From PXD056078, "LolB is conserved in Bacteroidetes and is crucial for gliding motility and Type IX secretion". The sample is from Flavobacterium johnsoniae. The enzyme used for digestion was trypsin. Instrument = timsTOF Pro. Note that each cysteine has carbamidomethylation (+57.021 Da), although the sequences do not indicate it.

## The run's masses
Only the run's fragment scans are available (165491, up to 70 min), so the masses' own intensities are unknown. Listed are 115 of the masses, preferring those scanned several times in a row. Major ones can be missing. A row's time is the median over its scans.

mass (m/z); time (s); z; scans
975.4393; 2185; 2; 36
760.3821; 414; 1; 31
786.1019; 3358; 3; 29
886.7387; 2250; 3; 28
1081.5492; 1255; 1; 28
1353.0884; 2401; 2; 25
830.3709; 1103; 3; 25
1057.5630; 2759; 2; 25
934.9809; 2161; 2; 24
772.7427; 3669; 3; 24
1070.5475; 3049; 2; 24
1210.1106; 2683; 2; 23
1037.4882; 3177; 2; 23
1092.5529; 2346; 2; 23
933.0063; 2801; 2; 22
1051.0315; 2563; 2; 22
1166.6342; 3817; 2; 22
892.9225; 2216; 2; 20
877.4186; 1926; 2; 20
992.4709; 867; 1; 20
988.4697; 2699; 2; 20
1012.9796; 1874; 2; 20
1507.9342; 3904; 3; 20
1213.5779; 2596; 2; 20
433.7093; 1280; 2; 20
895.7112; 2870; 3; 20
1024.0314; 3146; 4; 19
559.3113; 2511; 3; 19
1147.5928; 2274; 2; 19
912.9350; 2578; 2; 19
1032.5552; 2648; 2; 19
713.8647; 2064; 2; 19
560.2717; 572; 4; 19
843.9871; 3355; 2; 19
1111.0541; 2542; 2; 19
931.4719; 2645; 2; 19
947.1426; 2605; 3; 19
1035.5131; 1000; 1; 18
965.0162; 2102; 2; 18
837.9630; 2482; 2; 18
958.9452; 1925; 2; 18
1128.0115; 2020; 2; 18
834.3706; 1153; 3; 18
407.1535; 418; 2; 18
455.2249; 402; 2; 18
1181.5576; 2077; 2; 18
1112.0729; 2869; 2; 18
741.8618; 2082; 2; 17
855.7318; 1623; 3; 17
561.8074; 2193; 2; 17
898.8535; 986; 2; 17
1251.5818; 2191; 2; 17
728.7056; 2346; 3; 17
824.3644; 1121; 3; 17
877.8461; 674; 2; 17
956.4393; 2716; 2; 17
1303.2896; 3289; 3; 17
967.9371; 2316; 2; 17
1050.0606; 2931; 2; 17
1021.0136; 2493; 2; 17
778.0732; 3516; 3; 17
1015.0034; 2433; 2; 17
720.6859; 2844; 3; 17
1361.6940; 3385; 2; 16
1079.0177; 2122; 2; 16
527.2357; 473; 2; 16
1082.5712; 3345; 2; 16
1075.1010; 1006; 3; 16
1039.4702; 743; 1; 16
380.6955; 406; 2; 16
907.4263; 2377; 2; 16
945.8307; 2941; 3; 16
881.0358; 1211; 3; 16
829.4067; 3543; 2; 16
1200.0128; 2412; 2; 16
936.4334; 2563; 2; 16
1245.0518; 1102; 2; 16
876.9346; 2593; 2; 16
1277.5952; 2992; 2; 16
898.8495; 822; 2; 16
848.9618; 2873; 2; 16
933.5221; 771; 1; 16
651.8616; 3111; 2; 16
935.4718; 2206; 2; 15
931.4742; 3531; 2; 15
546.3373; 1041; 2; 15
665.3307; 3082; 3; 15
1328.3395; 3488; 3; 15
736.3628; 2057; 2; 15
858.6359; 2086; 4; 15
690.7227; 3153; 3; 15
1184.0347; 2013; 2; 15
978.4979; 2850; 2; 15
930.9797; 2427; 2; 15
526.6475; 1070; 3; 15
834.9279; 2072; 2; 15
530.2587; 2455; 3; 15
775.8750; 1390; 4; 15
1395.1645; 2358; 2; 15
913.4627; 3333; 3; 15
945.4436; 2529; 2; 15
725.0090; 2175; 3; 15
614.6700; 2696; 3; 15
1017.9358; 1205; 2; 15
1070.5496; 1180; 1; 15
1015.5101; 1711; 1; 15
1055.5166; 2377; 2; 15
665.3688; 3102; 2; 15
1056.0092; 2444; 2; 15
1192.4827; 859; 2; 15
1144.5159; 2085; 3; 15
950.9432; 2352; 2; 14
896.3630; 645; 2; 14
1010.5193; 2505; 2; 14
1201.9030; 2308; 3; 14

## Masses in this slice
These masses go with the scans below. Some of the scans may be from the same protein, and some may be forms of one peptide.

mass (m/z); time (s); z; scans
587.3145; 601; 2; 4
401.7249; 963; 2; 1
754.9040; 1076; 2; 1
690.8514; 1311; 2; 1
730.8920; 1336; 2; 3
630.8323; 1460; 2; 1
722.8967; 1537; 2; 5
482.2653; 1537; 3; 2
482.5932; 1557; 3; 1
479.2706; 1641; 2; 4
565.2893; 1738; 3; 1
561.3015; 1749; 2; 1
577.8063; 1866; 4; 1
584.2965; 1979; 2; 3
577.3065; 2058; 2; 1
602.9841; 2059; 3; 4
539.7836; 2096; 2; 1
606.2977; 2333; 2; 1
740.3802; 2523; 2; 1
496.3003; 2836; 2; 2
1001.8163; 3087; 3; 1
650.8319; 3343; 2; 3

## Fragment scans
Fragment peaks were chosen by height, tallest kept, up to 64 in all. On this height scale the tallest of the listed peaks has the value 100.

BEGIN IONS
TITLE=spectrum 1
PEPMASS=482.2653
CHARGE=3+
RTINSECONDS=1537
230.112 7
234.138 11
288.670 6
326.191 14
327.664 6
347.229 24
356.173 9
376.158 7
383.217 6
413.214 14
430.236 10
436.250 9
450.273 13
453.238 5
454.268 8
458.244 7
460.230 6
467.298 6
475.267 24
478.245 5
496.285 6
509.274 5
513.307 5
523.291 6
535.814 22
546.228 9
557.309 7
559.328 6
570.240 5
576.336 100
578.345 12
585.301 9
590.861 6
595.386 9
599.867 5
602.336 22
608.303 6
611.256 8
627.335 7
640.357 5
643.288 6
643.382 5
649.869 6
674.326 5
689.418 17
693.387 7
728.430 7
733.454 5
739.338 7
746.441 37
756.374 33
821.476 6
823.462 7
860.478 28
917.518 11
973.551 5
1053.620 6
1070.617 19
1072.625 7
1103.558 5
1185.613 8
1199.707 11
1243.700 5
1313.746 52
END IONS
Call: MDKPINGITQISK
ID confidence: 0.99
Alternatives: n/a
Peak annotations: y5 576.336, y12 1313.746, y7 746.441, b7 756.374, y8 860.478, y3 347.229, y10++ 535.814, y10 1070.617, y6 689.418, b5 585.301, internal-DKPI 454.268, b7-NH3 739.338, internal-TQ 230.112, y7-H2O 728.430, a5 557.309, y11-H2O++ 590.861, y5++ 288.670, y9 973.551, y11++ 599.867

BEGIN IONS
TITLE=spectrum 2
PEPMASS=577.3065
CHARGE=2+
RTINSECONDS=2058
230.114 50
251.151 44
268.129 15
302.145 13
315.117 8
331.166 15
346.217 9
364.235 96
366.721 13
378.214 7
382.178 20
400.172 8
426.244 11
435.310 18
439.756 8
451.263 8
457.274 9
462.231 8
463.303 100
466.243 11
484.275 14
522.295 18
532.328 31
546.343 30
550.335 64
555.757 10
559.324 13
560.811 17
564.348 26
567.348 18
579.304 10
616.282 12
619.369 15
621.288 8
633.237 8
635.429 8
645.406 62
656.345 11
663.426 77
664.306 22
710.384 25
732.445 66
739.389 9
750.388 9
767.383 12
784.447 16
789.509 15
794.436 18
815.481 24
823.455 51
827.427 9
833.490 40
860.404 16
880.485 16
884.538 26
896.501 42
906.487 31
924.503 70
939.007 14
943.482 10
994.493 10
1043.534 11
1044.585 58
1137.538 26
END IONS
Call: IHLVSICTPN
ID confidence: 0.99
Alternatives: n/a
Peak annotations: b4 463.303, b3 364.235, b6 663.426, b8 924.503, b5 550.335, b6-H2O 645.406, b7 823.455, y2 230.114, b2 251.151, a8 896.501, b8-H2O 906.487, b5-H2O 532.328, a4 435.310, y3 331.166, a6 635.429

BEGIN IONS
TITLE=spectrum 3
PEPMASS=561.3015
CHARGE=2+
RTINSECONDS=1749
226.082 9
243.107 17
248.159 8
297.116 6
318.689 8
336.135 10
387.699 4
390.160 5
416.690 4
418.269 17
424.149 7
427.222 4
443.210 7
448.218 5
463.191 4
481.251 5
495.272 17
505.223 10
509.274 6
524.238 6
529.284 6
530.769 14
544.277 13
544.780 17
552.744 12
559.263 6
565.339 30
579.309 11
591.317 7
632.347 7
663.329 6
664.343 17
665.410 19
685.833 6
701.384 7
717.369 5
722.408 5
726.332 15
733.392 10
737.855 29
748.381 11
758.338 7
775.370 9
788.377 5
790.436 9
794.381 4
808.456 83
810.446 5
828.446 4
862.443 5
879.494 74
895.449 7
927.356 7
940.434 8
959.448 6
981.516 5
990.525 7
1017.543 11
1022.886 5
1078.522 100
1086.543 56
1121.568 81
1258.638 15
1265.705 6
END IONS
Call: NQAGSVFGITK
ID confidence: 0.99
Alternatives: n/a
Peak annotations: y8 808.456, y9 879.494, y5 565.339, y10-H2O++ 495.272, y4 418.269, b2 243.107, b2-NH3 226.082, y8-H2O 790.436, y2 248.159, y10-NH3 990.525, b3-NH3 297.116

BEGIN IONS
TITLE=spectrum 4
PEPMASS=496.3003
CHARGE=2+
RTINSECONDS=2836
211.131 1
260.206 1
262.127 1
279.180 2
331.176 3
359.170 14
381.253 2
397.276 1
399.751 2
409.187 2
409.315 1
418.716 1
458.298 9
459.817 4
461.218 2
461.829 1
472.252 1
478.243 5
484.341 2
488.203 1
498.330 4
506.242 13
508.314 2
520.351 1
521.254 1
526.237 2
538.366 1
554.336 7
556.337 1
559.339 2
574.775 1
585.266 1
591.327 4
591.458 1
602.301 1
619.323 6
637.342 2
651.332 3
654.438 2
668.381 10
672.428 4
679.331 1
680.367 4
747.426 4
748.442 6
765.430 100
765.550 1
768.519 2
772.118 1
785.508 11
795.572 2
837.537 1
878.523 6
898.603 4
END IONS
Call: ILPNFFLK
ID confidence: 0.90
Alternatives: n/a
Peak annotations: y6 765.430, internal-PNF 359.170, internal-PNFF 506.242, y5 668.381, y4 554.336, internal-PNFFL 619.323, y7 878.523, internal-NFF 409.187, internal-LPNF 472.252

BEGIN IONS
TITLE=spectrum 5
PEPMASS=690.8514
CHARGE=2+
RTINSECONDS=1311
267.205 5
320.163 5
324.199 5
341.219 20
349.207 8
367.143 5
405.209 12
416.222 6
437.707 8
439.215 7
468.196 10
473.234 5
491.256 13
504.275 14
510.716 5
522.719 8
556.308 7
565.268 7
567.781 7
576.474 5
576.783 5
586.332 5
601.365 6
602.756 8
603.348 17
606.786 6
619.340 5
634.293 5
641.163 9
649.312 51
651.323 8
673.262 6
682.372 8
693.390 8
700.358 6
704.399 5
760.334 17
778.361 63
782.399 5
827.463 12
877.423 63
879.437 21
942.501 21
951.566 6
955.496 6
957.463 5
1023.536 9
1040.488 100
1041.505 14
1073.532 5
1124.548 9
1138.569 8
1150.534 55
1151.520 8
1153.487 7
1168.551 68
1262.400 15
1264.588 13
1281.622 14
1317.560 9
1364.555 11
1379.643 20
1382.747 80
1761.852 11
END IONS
Call: VLQYVEGNETTK
ID confidence: 0.99
Alternatives: n/a
Peak annotations: y9 1040.488, y10 1168.551, y8 877.423, y7 778.361, y10-H2O 1150.534, y6 649.312, b3 341.219, b5 603.348, y7-H2O 760.334, b4 504.275, y11 1281.622, y11-NH3 1264.588, internal-LQY 405.209, y10-NH3 1151.520, y3 349.207, y8++ 439.215

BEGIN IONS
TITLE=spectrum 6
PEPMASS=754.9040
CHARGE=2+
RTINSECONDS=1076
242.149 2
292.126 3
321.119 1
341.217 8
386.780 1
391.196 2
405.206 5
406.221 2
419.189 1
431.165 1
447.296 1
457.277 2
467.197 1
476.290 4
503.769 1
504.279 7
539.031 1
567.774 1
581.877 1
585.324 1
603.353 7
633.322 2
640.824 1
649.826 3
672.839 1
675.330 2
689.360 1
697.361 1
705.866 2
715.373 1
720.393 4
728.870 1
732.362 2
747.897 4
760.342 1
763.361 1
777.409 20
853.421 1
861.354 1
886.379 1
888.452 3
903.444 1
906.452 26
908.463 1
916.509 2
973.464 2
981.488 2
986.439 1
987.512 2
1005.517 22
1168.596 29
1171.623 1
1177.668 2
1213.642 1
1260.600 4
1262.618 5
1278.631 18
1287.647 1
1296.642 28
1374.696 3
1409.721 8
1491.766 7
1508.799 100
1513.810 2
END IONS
Relative to scan 5, the neutral mass is about 128.11 Da heavier. Recurring here: scan 5's b3, b4 and b5. Moved by the same mass: that scan's y6 to 777.409 (y7 here), y7 to 906.452 (y8 here), y8 to 1005.517 (y9 here), y9 to 1168.596 (y10 here), y10 to 1296.642 (y11 here).
Call: VLQYVEGNETTKK
ID confidence: 0.99
Alternatives: n/a
Peak annotations: prec 1508.799, y10 1168.596, y11 1296.642, y8 906.452, y9 1005.517, y7 777.409, y11-H2O 1278.631, b3 341.217, y12 1409.721, b4 504.279, b5 603.353, y6 720.393, y8-H2O 888.452, internal-QYV 391.196, y9-H2O 987.512, internal-LQ 242.149, b12-H2O++ 672.839, b8 903.444, b6-NH3 715.373

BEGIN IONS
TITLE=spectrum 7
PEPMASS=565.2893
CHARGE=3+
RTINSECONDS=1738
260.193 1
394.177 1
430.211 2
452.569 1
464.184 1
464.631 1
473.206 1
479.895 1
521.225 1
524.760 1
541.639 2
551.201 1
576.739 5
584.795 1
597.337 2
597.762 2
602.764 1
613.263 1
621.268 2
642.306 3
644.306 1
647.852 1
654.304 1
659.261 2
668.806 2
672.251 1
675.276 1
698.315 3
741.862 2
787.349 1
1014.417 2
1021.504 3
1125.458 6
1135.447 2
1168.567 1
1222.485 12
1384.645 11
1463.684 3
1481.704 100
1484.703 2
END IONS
Call: LVPTDFSEHAEHALK
ID confidence: 0.99
Alternatives: n/a
Peak annotations: y13 1481.704, y12 1384.645, y13-H2O 1463.684, y9 1021.504, y11++ 642.306, y5 597.337, y10 1168.567, y2 260.193, y10++ 584.795

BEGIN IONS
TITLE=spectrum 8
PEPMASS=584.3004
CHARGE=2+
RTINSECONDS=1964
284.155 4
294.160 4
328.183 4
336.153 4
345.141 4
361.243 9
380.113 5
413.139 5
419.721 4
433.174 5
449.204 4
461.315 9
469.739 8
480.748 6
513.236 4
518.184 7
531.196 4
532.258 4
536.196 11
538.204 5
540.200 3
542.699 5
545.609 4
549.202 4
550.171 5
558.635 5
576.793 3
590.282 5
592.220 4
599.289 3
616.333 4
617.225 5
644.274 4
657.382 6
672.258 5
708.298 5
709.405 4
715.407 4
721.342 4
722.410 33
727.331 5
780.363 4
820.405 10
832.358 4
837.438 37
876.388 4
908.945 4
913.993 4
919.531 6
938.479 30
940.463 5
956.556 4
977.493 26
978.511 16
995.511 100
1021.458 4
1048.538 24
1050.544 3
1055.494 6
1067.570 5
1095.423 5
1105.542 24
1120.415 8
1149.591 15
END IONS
Call: TAGTDFDVLTK
ID confidence: 0.99
Alternatives: n/a
Peak annotations: y9 995.511, y7 837.438, y6 722.410, y8 938.479, y9-H2O 977.493, y10-H2O 1048.538, y7-NH3 820.405, y3 361.243, y8++ 469.739, internal-AGTD 345.141

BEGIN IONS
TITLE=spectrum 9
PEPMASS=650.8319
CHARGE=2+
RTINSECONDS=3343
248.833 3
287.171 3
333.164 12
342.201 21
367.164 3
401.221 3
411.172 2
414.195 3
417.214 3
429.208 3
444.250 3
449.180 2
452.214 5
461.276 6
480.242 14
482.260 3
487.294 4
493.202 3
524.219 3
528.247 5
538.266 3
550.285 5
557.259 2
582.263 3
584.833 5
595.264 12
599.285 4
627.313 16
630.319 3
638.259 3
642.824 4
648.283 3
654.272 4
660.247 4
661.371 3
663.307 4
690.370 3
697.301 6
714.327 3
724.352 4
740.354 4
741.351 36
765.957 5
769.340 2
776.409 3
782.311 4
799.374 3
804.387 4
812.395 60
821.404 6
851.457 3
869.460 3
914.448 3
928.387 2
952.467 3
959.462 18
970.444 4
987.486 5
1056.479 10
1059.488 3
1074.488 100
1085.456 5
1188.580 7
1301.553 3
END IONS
Call: LLDFANFFDAK
ID confidence: 0.99
Alternatives: n/a
Peak annotations: y9 1074.488, y7 812.395, y6 741.351, b3 342.201, y8 959.462, y5 627.313, y4 480.242, y9-H2O 1056.479, b7 821.404, b7-NH3 804.387

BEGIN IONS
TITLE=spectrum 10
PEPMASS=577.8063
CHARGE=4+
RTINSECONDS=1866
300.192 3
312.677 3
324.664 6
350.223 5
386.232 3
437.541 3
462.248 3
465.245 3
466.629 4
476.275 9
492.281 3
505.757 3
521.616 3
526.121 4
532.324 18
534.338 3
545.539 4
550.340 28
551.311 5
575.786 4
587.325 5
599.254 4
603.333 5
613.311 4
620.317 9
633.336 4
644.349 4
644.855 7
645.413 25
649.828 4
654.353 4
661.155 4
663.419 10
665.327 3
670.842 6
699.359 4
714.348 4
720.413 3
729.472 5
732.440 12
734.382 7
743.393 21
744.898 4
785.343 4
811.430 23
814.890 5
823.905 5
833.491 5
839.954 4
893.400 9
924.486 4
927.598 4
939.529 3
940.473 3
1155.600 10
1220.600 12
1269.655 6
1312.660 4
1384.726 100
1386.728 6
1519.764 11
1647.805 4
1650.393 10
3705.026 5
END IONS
Relative to scan 2, this peptide measures about 1154.60 Da heavier. Shared peaks include that scan's b5, b6 and b8. Shifted by that mass: that scan's y2 to 1384.726 (y12 here).
Call: IHLVSICTPNSFKPTHVTEK
ID confidence: 0.90
Alternatives: n/a
Peak annotations: y12 1384.726, b5 550.340, b6-H2O 645.413, y7 811.430, y13++ 743.393, b5-H2O 532.324, b6 663.419, y10-H2O 1155.600, y4 476.275, y13-H2O++ 734.382, y11-H2O 1269.655, internal-HLV 350.223, y10++ 587.325, y14-NH3++ 814.890, b8 924.486, y11++ 644.349, b15-NH3++ 839.954, internal-PTHVTE 665.327, y12+++ 462.248, y8 939.529, internal-LVS 300.192

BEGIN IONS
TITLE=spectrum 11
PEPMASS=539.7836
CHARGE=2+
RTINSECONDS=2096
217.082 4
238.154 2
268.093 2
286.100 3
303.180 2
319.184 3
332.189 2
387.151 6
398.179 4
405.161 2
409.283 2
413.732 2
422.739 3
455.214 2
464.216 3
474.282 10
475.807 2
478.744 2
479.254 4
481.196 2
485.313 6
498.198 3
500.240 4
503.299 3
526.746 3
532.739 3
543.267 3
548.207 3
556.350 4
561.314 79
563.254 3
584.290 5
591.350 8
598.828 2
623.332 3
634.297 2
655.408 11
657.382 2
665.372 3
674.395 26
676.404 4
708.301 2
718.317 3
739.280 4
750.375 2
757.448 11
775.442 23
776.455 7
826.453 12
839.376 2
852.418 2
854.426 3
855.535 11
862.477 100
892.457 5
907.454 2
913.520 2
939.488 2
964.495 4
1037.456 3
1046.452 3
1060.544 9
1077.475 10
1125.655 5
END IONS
Call: SESTISLWR
ID confidence: 0.99
Alternatives: n/a
Peak annotations: y7 862.477, y4 561.314, y5 674.395, y6 775.442, y3 474.282, b4-H2O 387.151, b2 217.082, b3-H2O 286.100, y7-H2O++ 422.739, b4 405.161

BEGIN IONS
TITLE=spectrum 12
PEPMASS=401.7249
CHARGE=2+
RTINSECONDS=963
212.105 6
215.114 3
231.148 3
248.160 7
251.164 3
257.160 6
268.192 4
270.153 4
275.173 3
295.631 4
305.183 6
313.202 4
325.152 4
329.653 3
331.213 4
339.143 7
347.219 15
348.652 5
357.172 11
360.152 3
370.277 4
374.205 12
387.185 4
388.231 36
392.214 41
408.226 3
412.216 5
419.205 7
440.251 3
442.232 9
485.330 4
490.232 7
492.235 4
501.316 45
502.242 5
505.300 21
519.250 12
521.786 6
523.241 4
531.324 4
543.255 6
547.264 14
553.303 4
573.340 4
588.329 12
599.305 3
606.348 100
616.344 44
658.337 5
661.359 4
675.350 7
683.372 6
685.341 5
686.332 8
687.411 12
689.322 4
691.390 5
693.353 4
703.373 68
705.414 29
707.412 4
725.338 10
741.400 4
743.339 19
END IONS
Call: VSDLGGVR
ID confidence: 0.90
Alternatives: n/a
Peak annotations: y7 703.373, y5 501.316, y6 616.344, y4 388.231, y2-NH3 257.160, y3-H2O 313.202, y3 331.213, y6-NH3 599.305, y5++ 251.164

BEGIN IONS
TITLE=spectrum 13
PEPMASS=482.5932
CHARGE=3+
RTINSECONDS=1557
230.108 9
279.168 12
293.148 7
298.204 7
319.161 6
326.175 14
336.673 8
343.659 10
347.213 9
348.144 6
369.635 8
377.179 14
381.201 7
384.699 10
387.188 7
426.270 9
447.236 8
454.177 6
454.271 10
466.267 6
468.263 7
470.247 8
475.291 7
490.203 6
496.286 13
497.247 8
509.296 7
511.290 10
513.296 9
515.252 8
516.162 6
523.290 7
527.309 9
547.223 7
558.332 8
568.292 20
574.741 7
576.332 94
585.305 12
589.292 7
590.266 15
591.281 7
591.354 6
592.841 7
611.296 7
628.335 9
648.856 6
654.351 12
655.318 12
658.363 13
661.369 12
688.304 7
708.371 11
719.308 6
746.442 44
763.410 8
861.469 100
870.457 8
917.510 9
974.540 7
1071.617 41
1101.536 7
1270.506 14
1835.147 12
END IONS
Against scan 1, the neutral mass is about 0.98 Da heavier. The peaks in common include that scan's b5, y5 and y7. Moved by the same mass: scan 1's y8 to 861.469, y9 to 974.540, y10 to 1071.617.
Call: MDKPIN(+0.98)GITQISK
ID confidence: 0.99
Alternatives: n/a
Peak annotations: y8 861.469, y5 576.332, y7 746.442, y10 1071.617, b5 585.305, y10-H2O++ 527.309, y5-H2O 558.332, y4 475.291, internal-N(+0.98)GIT 387.188, y9 974.540, y12-H2O++ 648.856, y11-H2O++ 591.354

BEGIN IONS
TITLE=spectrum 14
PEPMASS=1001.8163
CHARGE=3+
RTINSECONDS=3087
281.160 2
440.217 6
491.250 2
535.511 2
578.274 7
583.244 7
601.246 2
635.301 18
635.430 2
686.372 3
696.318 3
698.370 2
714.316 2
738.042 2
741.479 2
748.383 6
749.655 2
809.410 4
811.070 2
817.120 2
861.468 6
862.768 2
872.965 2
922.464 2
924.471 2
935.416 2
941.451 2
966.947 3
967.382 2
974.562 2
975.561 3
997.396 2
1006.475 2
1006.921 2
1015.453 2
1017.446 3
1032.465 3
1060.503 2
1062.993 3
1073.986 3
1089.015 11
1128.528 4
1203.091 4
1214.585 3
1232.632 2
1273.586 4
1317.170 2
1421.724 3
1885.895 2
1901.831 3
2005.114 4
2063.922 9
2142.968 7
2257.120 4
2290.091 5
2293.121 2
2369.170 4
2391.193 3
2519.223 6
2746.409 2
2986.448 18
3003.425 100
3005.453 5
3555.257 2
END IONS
Call: EQDIDLIIMGSHGSSGMEELLIGSNTEK
ID confidence: 0.90
Alternatives: n/a
Peak annotations: prec 3003.425, y6 635.301, y21++ 1089.015, y20 2063.922, y5 578.274, b5-H2O 583.244, b20 2142.968, y7 748.383, y8 861.468, y22 2290.091, b21++ 1128.528, b22 2369.170, b7-H2O 809.410, b20-H2O++ 1062.993, y19++ 966.947, b6-H2O 696.318, y20++ 1032.465, y4 491.250, b5 601.246, b19-NH3++ 1006.921, y11 1232.632, b19++ 1015.453, y9 974.562

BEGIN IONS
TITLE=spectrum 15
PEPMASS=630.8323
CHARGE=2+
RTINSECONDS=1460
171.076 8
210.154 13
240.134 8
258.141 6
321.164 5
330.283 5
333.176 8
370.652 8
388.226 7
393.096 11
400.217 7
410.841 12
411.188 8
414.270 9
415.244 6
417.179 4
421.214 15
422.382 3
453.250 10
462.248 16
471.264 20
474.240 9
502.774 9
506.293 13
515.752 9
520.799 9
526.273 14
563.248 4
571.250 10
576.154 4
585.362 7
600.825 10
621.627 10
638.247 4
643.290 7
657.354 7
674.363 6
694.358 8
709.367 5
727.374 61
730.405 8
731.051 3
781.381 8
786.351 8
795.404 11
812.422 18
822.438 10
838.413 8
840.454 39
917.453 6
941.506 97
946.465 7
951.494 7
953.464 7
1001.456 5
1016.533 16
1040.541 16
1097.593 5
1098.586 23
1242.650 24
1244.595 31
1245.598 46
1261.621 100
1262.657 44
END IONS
Call: YGVTLSDHAGIK
ID confidence: 0.99
Alternatives: n/a
Peak annotations: y9 941.506, y7 727.374, y8 840.454, y9++ 471.264, y9-H2O++ 462.248, b4 421.214, y8-H2O 822.438, y10++ 520.799, y7-H2O 709.367, b10 1001.456, y11 1097.593

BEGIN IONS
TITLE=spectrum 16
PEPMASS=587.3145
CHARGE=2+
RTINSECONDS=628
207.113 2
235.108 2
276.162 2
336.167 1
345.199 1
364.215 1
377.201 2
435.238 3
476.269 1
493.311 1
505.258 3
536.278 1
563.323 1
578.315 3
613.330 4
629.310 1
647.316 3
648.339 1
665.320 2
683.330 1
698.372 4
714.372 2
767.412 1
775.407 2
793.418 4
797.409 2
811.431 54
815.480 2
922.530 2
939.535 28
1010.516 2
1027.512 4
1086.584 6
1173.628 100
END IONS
Relative to scan 10, this peptide measures about 1134.58 Da lighter. Shared peaks include scan 10's y4, y7 and y8.
Call: SFKPTHVTEK
ID confidence: 0.99
Alternatives: n/a
Peak annotations: prec 1173.628, y7 811.431, y8 939.535, y9 1086.584, b9 1027.512, y7-H2O 793.418, b6 698.372, y5 613.330, b9-H2O++ 505.258, prec-H2O++ 578.315, y6 714.372, internal-PTHVTE 665.320, y3 377.201, a2 207.113, b2 235.108, internal-PTH 336.167, internal-PTHVT 536.278, y4 476.269, b3-H2O 345.199

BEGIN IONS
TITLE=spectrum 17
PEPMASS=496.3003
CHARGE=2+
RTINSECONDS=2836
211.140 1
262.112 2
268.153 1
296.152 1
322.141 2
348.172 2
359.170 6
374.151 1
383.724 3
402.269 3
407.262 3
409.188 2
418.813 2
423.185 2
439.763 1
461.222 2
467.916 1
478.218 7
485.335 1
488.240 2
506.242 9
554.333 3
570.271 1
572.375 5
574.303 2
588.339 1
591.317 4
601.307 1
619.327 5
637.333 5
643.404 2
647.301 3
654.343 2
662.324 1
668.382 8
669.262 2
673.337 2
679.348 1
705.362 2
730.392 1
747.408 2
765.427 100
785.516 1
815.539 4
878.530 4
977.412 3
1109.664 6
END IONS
Same precursor as scan 4 and at about the same time. The peaks in common include that scan's y4, y5, y6 and y7.
Call: ILPNFFLK
ID confidence: 0.98
Alternatives: n/a
Peak annotations: y6 765.427, internal-PNFF 506.242, y5 668.382, internal-PNF 359.170, internal-PNFFL 619.327, y7 878.530, y3 407.262, y4 554.333, internal-NFF 409.188, y7++ 439.763

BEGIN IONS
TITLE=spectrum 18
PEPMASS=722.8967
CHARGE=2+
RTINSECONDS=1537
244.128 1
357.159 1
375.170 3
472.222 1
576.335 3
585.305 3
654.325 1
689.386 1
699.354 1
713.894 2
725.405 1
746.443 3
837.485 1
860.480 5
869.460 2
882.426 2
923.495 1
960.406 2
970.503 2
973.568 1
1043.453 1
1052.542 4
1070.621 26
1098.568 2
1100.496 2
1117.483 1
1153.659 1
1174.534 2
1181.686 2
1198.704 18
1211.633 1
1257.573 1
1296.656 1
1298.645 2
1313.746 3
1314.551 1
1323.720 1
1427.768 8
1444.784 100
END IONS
Same neutral mass as scan 1, at another charge and at about the same time. Recurring here: that scan's b5, y5, y7, y8, y9, y10 and y12.
Call: MDKPINGITQISK
ID confidence: 0.99
Alternatives: n/a
Peak annotations: prec 1444.784, y10 1070.621, y11 1198.704, y8 860.480, y7 746.443, y5 576.335, y12 1313.746, b3 375.170, b5 585.305, y11-NH3 1181.686, prec-H2O++ 713.894, b10 1098.568, b8 869.460, b9 970.503, y9 973.568, b11 1211.633, b3-H2O 357.159, b4 472.222, b6 699.354

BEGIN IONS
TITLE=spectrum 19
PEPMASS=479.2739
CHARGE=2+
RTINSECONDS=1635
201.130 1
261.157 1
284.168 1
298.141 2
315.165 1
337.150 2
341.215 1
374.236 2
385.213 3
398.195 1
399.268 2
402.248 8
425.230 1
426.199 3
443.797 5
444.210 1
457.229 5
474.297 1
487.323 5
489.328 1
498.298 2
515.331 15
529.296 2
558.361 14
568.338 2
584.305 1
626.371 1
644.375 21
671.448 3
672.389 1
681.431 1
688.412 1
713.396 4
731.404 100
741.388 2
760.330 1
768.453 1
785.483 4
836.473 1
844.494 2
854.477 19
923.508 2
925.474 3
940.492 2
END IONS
Call: GDNIAILNK
ID confidence: 0.90
Alternatives: n/a
Peak annotations: y5 558.361, y4 487.323, y7 785.483, y6 671.448, y3 374.236, y2 261.157, b6 584.305, y7-NH3 768.453
Looks chimeric with: NISELGGIR (2+), giving b3 315.165, y4 402.248, b4 444.210, y5 515.331, y6 644.375, y7 731.404, y8 844.494

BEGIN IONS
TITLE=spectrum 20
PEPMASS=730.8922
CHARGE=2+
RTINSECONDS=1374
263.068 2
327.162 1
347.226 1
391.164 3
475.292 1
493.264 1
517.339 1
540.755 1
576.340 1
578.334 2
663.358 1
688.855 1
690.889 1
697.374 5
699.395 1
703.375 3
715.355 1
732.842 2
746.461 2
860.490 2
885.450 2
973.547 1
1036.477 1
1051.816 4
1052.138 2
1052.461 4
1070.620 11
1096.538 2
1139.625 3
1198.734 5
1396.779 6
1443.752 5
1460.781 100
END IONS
Against scan 18, the neutral mass is about 15.99 Da heavier. The peaks in common include scan 18's y5, y8 and y10. Moved by the same mass: that scan's b3 to 391.164, b6 to 715.355, b8 to 885.450.
Call: M(+15.99)DKPINGITQISK
ID confidence: 0.99
Alternatives: n/a
Peak annotations: prec 1460.781, y10 1070.620, y11 1198.734, b3 391.164, b10-H2O 1096.538, y8 860.490, b2 263.068, b8 885.450, y4 475.292, y5 576.340, y3 347.226, b6 715.355

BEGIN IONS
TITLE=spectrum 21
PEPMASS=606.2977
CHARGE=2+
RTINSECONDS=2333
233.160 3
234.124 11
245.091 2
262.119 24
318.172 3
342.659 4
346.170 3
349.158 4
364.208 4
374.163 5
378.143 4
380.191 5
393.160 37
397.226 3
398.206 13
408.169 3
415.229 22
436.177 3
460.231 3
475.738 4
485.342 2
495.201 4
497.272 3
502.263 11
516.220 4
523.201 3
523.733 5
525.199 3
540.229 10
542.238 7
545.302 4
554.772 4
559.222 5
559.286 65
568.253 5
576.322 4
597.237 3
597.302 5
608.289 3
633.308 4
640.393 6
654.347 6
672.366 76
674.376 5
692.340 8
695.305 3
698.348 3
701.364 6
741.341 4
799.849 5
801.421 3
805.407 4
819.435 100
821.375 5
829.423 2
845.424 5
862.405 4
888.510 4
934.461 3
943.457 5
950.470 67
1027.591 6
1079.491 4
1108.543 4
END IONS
Call: NFMFIGSPGNK
ID confidence: 0.99
Alternatives: n/a
Peak annotations: y8 819.435, y7 672.366, y9 950.470, y6 559.286, b3 393.160, b2 262.119, y4 415.229, y4-NH3 398.206, a2 234.124, y5 502.263, b4 540.229, y7-H2O 654.347, prec-H2O++ 597.302, y9++ 475.738, b4-NH3 523.201, y3 318.172, y8-H2O 801.421, b2-NH3 245.091

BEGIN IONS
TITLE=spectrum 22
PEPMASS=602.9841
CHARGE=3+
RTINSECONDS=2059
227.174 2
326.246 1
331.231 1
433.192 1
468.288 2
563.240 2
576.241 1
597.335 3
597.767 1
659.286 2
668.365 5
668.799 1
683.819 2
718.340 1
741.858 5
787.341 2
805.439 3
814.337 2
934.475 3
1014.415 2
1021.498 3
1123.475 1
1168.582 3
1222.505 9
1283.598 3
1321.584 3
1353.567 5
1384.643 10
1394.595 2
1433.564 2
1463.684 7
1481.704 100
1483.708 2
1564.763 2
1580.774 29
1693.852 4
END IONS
Against scan 7, the neutral mass is about 113.08 Da heavier. The peaks in common include scan 7's y5, y9, y10, y12 and y13.
Call: ILVPTDFSEHAEHALK
ID confidence: 0.99
Alternatives: n/a
Peak annotations: y13 1481.704, y14 1580.774, y12 1384.643, y13-H2O 1463.684, y6 668.365, y15 1693.852, y11 1283.598, y5 597.335, y10 1168.582, y8 934.475, y7 805.439, y9 1021.498, b2 227.174, y4 468.288, y12-H2O++ 683.819, b3 326.246, y3 331.231

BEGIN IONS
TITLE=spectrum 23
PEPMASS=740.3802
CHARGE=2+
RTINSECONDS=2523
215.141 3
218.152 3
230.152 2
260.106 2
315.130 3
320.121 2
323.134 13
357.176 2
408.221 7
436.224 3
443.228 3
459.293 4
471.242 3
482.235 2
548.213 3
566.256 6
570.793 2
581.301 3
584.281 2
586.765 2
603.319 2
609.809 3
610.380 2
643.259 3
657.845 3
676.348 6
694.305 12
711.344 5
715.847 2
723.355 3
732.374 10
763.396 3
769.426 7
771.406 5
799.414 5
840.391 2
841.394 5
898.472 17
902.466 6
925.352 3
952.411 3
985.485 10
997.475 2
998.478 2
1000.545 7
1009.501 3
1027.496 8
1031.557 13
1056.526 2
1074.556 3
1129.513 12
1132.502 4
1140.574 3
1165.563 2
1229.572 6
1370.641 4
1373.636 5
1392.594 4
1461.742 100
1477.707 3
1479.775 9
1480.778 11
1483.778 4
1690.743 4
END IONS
Call: QPNLEEFYQIAK
ID confidence: 0.99
Alternatives: n/a
Peak annotations: y7 898.472, b3-NH3 323.134, b6-NH3 694.305, y8 1027.496, y6 769.426, y11++ 676.348, b6 711.344, y4 459.293, b9-NH3 1132.502, y8-H2O 1009.501, y9 1140.574, b4-NH3 436.224, y2 218.152, y9++ 570.793, b7-H2O 840.391, internal-NLE 357.176

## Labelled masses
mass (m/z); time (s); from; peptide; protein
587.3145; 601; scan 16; SFKPTHVTEK; UspA domain protein (A5FJF6)
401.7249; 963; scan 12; VSDLGGVR; Amino acid/polyamine/organocation transporter, APC superfamily (A0A1M5UZF0)
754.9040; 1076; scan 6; VLQYVEGNETTKK; Amino acid/polyamine/organocation transporter, APC superfamily (A0A1M5UZF0)
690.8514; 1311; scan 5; VLQYVEGNETTK; Amino acid/polyamine/organocation transporter, APC superfamily (A0A1M5UZF0)
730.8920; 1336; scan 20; M(+15.99)DKPINGITQISK; UspA domain protein (A5FJF6)
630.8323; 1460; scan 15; YGVTLSDHAGIK; DUF4007 domain-containing protein (A5FFI8)
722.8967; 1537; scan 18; MDKPINGITQISK; UspA domain protein (A5FJF6)
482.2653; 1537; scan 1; MDKPINGITQISK; UspA domain protein (A5FJF6)
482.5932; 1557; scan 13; MDKPIN(+0.98)GITQISK; UspA domain protein (A5FJF6)
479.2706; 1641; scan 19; GDNIAILNK; Amino acid/polyamine/organocation transporter, APC superfamily (A0A1M5UZF0)
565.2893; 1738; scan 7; LVPTDFSEHAEHALK; UspA domain protein (A5FJF6)
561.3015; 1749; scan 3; NQAGSVFGITK; DUF4007 domain-containing protein (A5FFI8)
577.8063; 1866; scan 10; IHLVSICTPNSFKPTHVTEK; UspA domain protein (A5FJF6)
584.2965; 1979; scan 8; TAGTDFDVLTK; DUF4007 domain-containing protein (A5FFI8)
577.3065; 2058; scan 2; IHLVSICTPN; UspA domain protein (A5FJF6)
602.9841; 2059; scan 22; ILVPTDFSEHAEHALK; UspA domain protein (A5FJF6)
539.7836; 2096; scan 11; SESTISLWR; Helix-turn-helix domain protein (A5FBP6)
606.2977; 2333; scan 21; NFMFIGSPGNK; Amino acid/polyamine/organocation transporter, APC superfamily (A0A1M5UZF0)
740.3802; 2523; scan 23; QPNLEEFYQIAK; Helix-turn-helix domain protein (A5FBP6)
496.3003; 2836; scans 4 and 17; ILPNFFLK; Amino acid/polyamine/organocation transporter, APC superfamily (A0A1M5UZF0)
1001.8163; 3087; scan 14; EQDIDLIIMGSHGSSGMEELLIGSNTEK; UspA domain protein (A5FJF6)
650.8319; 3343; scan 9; LLDFANFFDAK; UspA domain protein (A5FJF6)

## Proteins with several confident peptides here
- Scans 1, 2, 7, 9, 10, 13, 14, 16, 18, 20 and 22: 8 peptides of UspA domain protein (Fjoh_1627, A5FJF6). These scans cover residues 4-19, 88-128 and 169-199 of its 274 residues.
- Scans 3, 8 and 15: 3 peptides of DUF4007 domain-containing protein (Fjoh_3013, A5FFI8). These scans cover residues 153-163, 238-248 and 267-278 of its 298 residues.
- Scans 4, 5, 6, 12, 17, 19 and 21: 6 peptides of Amino acid/polyamine/organocation transporter, APC superfamily (SAMN05444388_11557, A0A1M5UZF0). These scans cover residues 308-315, 476-497, 555-565 and 570-577 of its 580 residues.
- Scans 11 and 23: 2 peptides of Helix-turn-helix domain protein (Fjoh_4372, A5FBP6). These scans cover residues 27-35 and 40-51 of its 87 residues.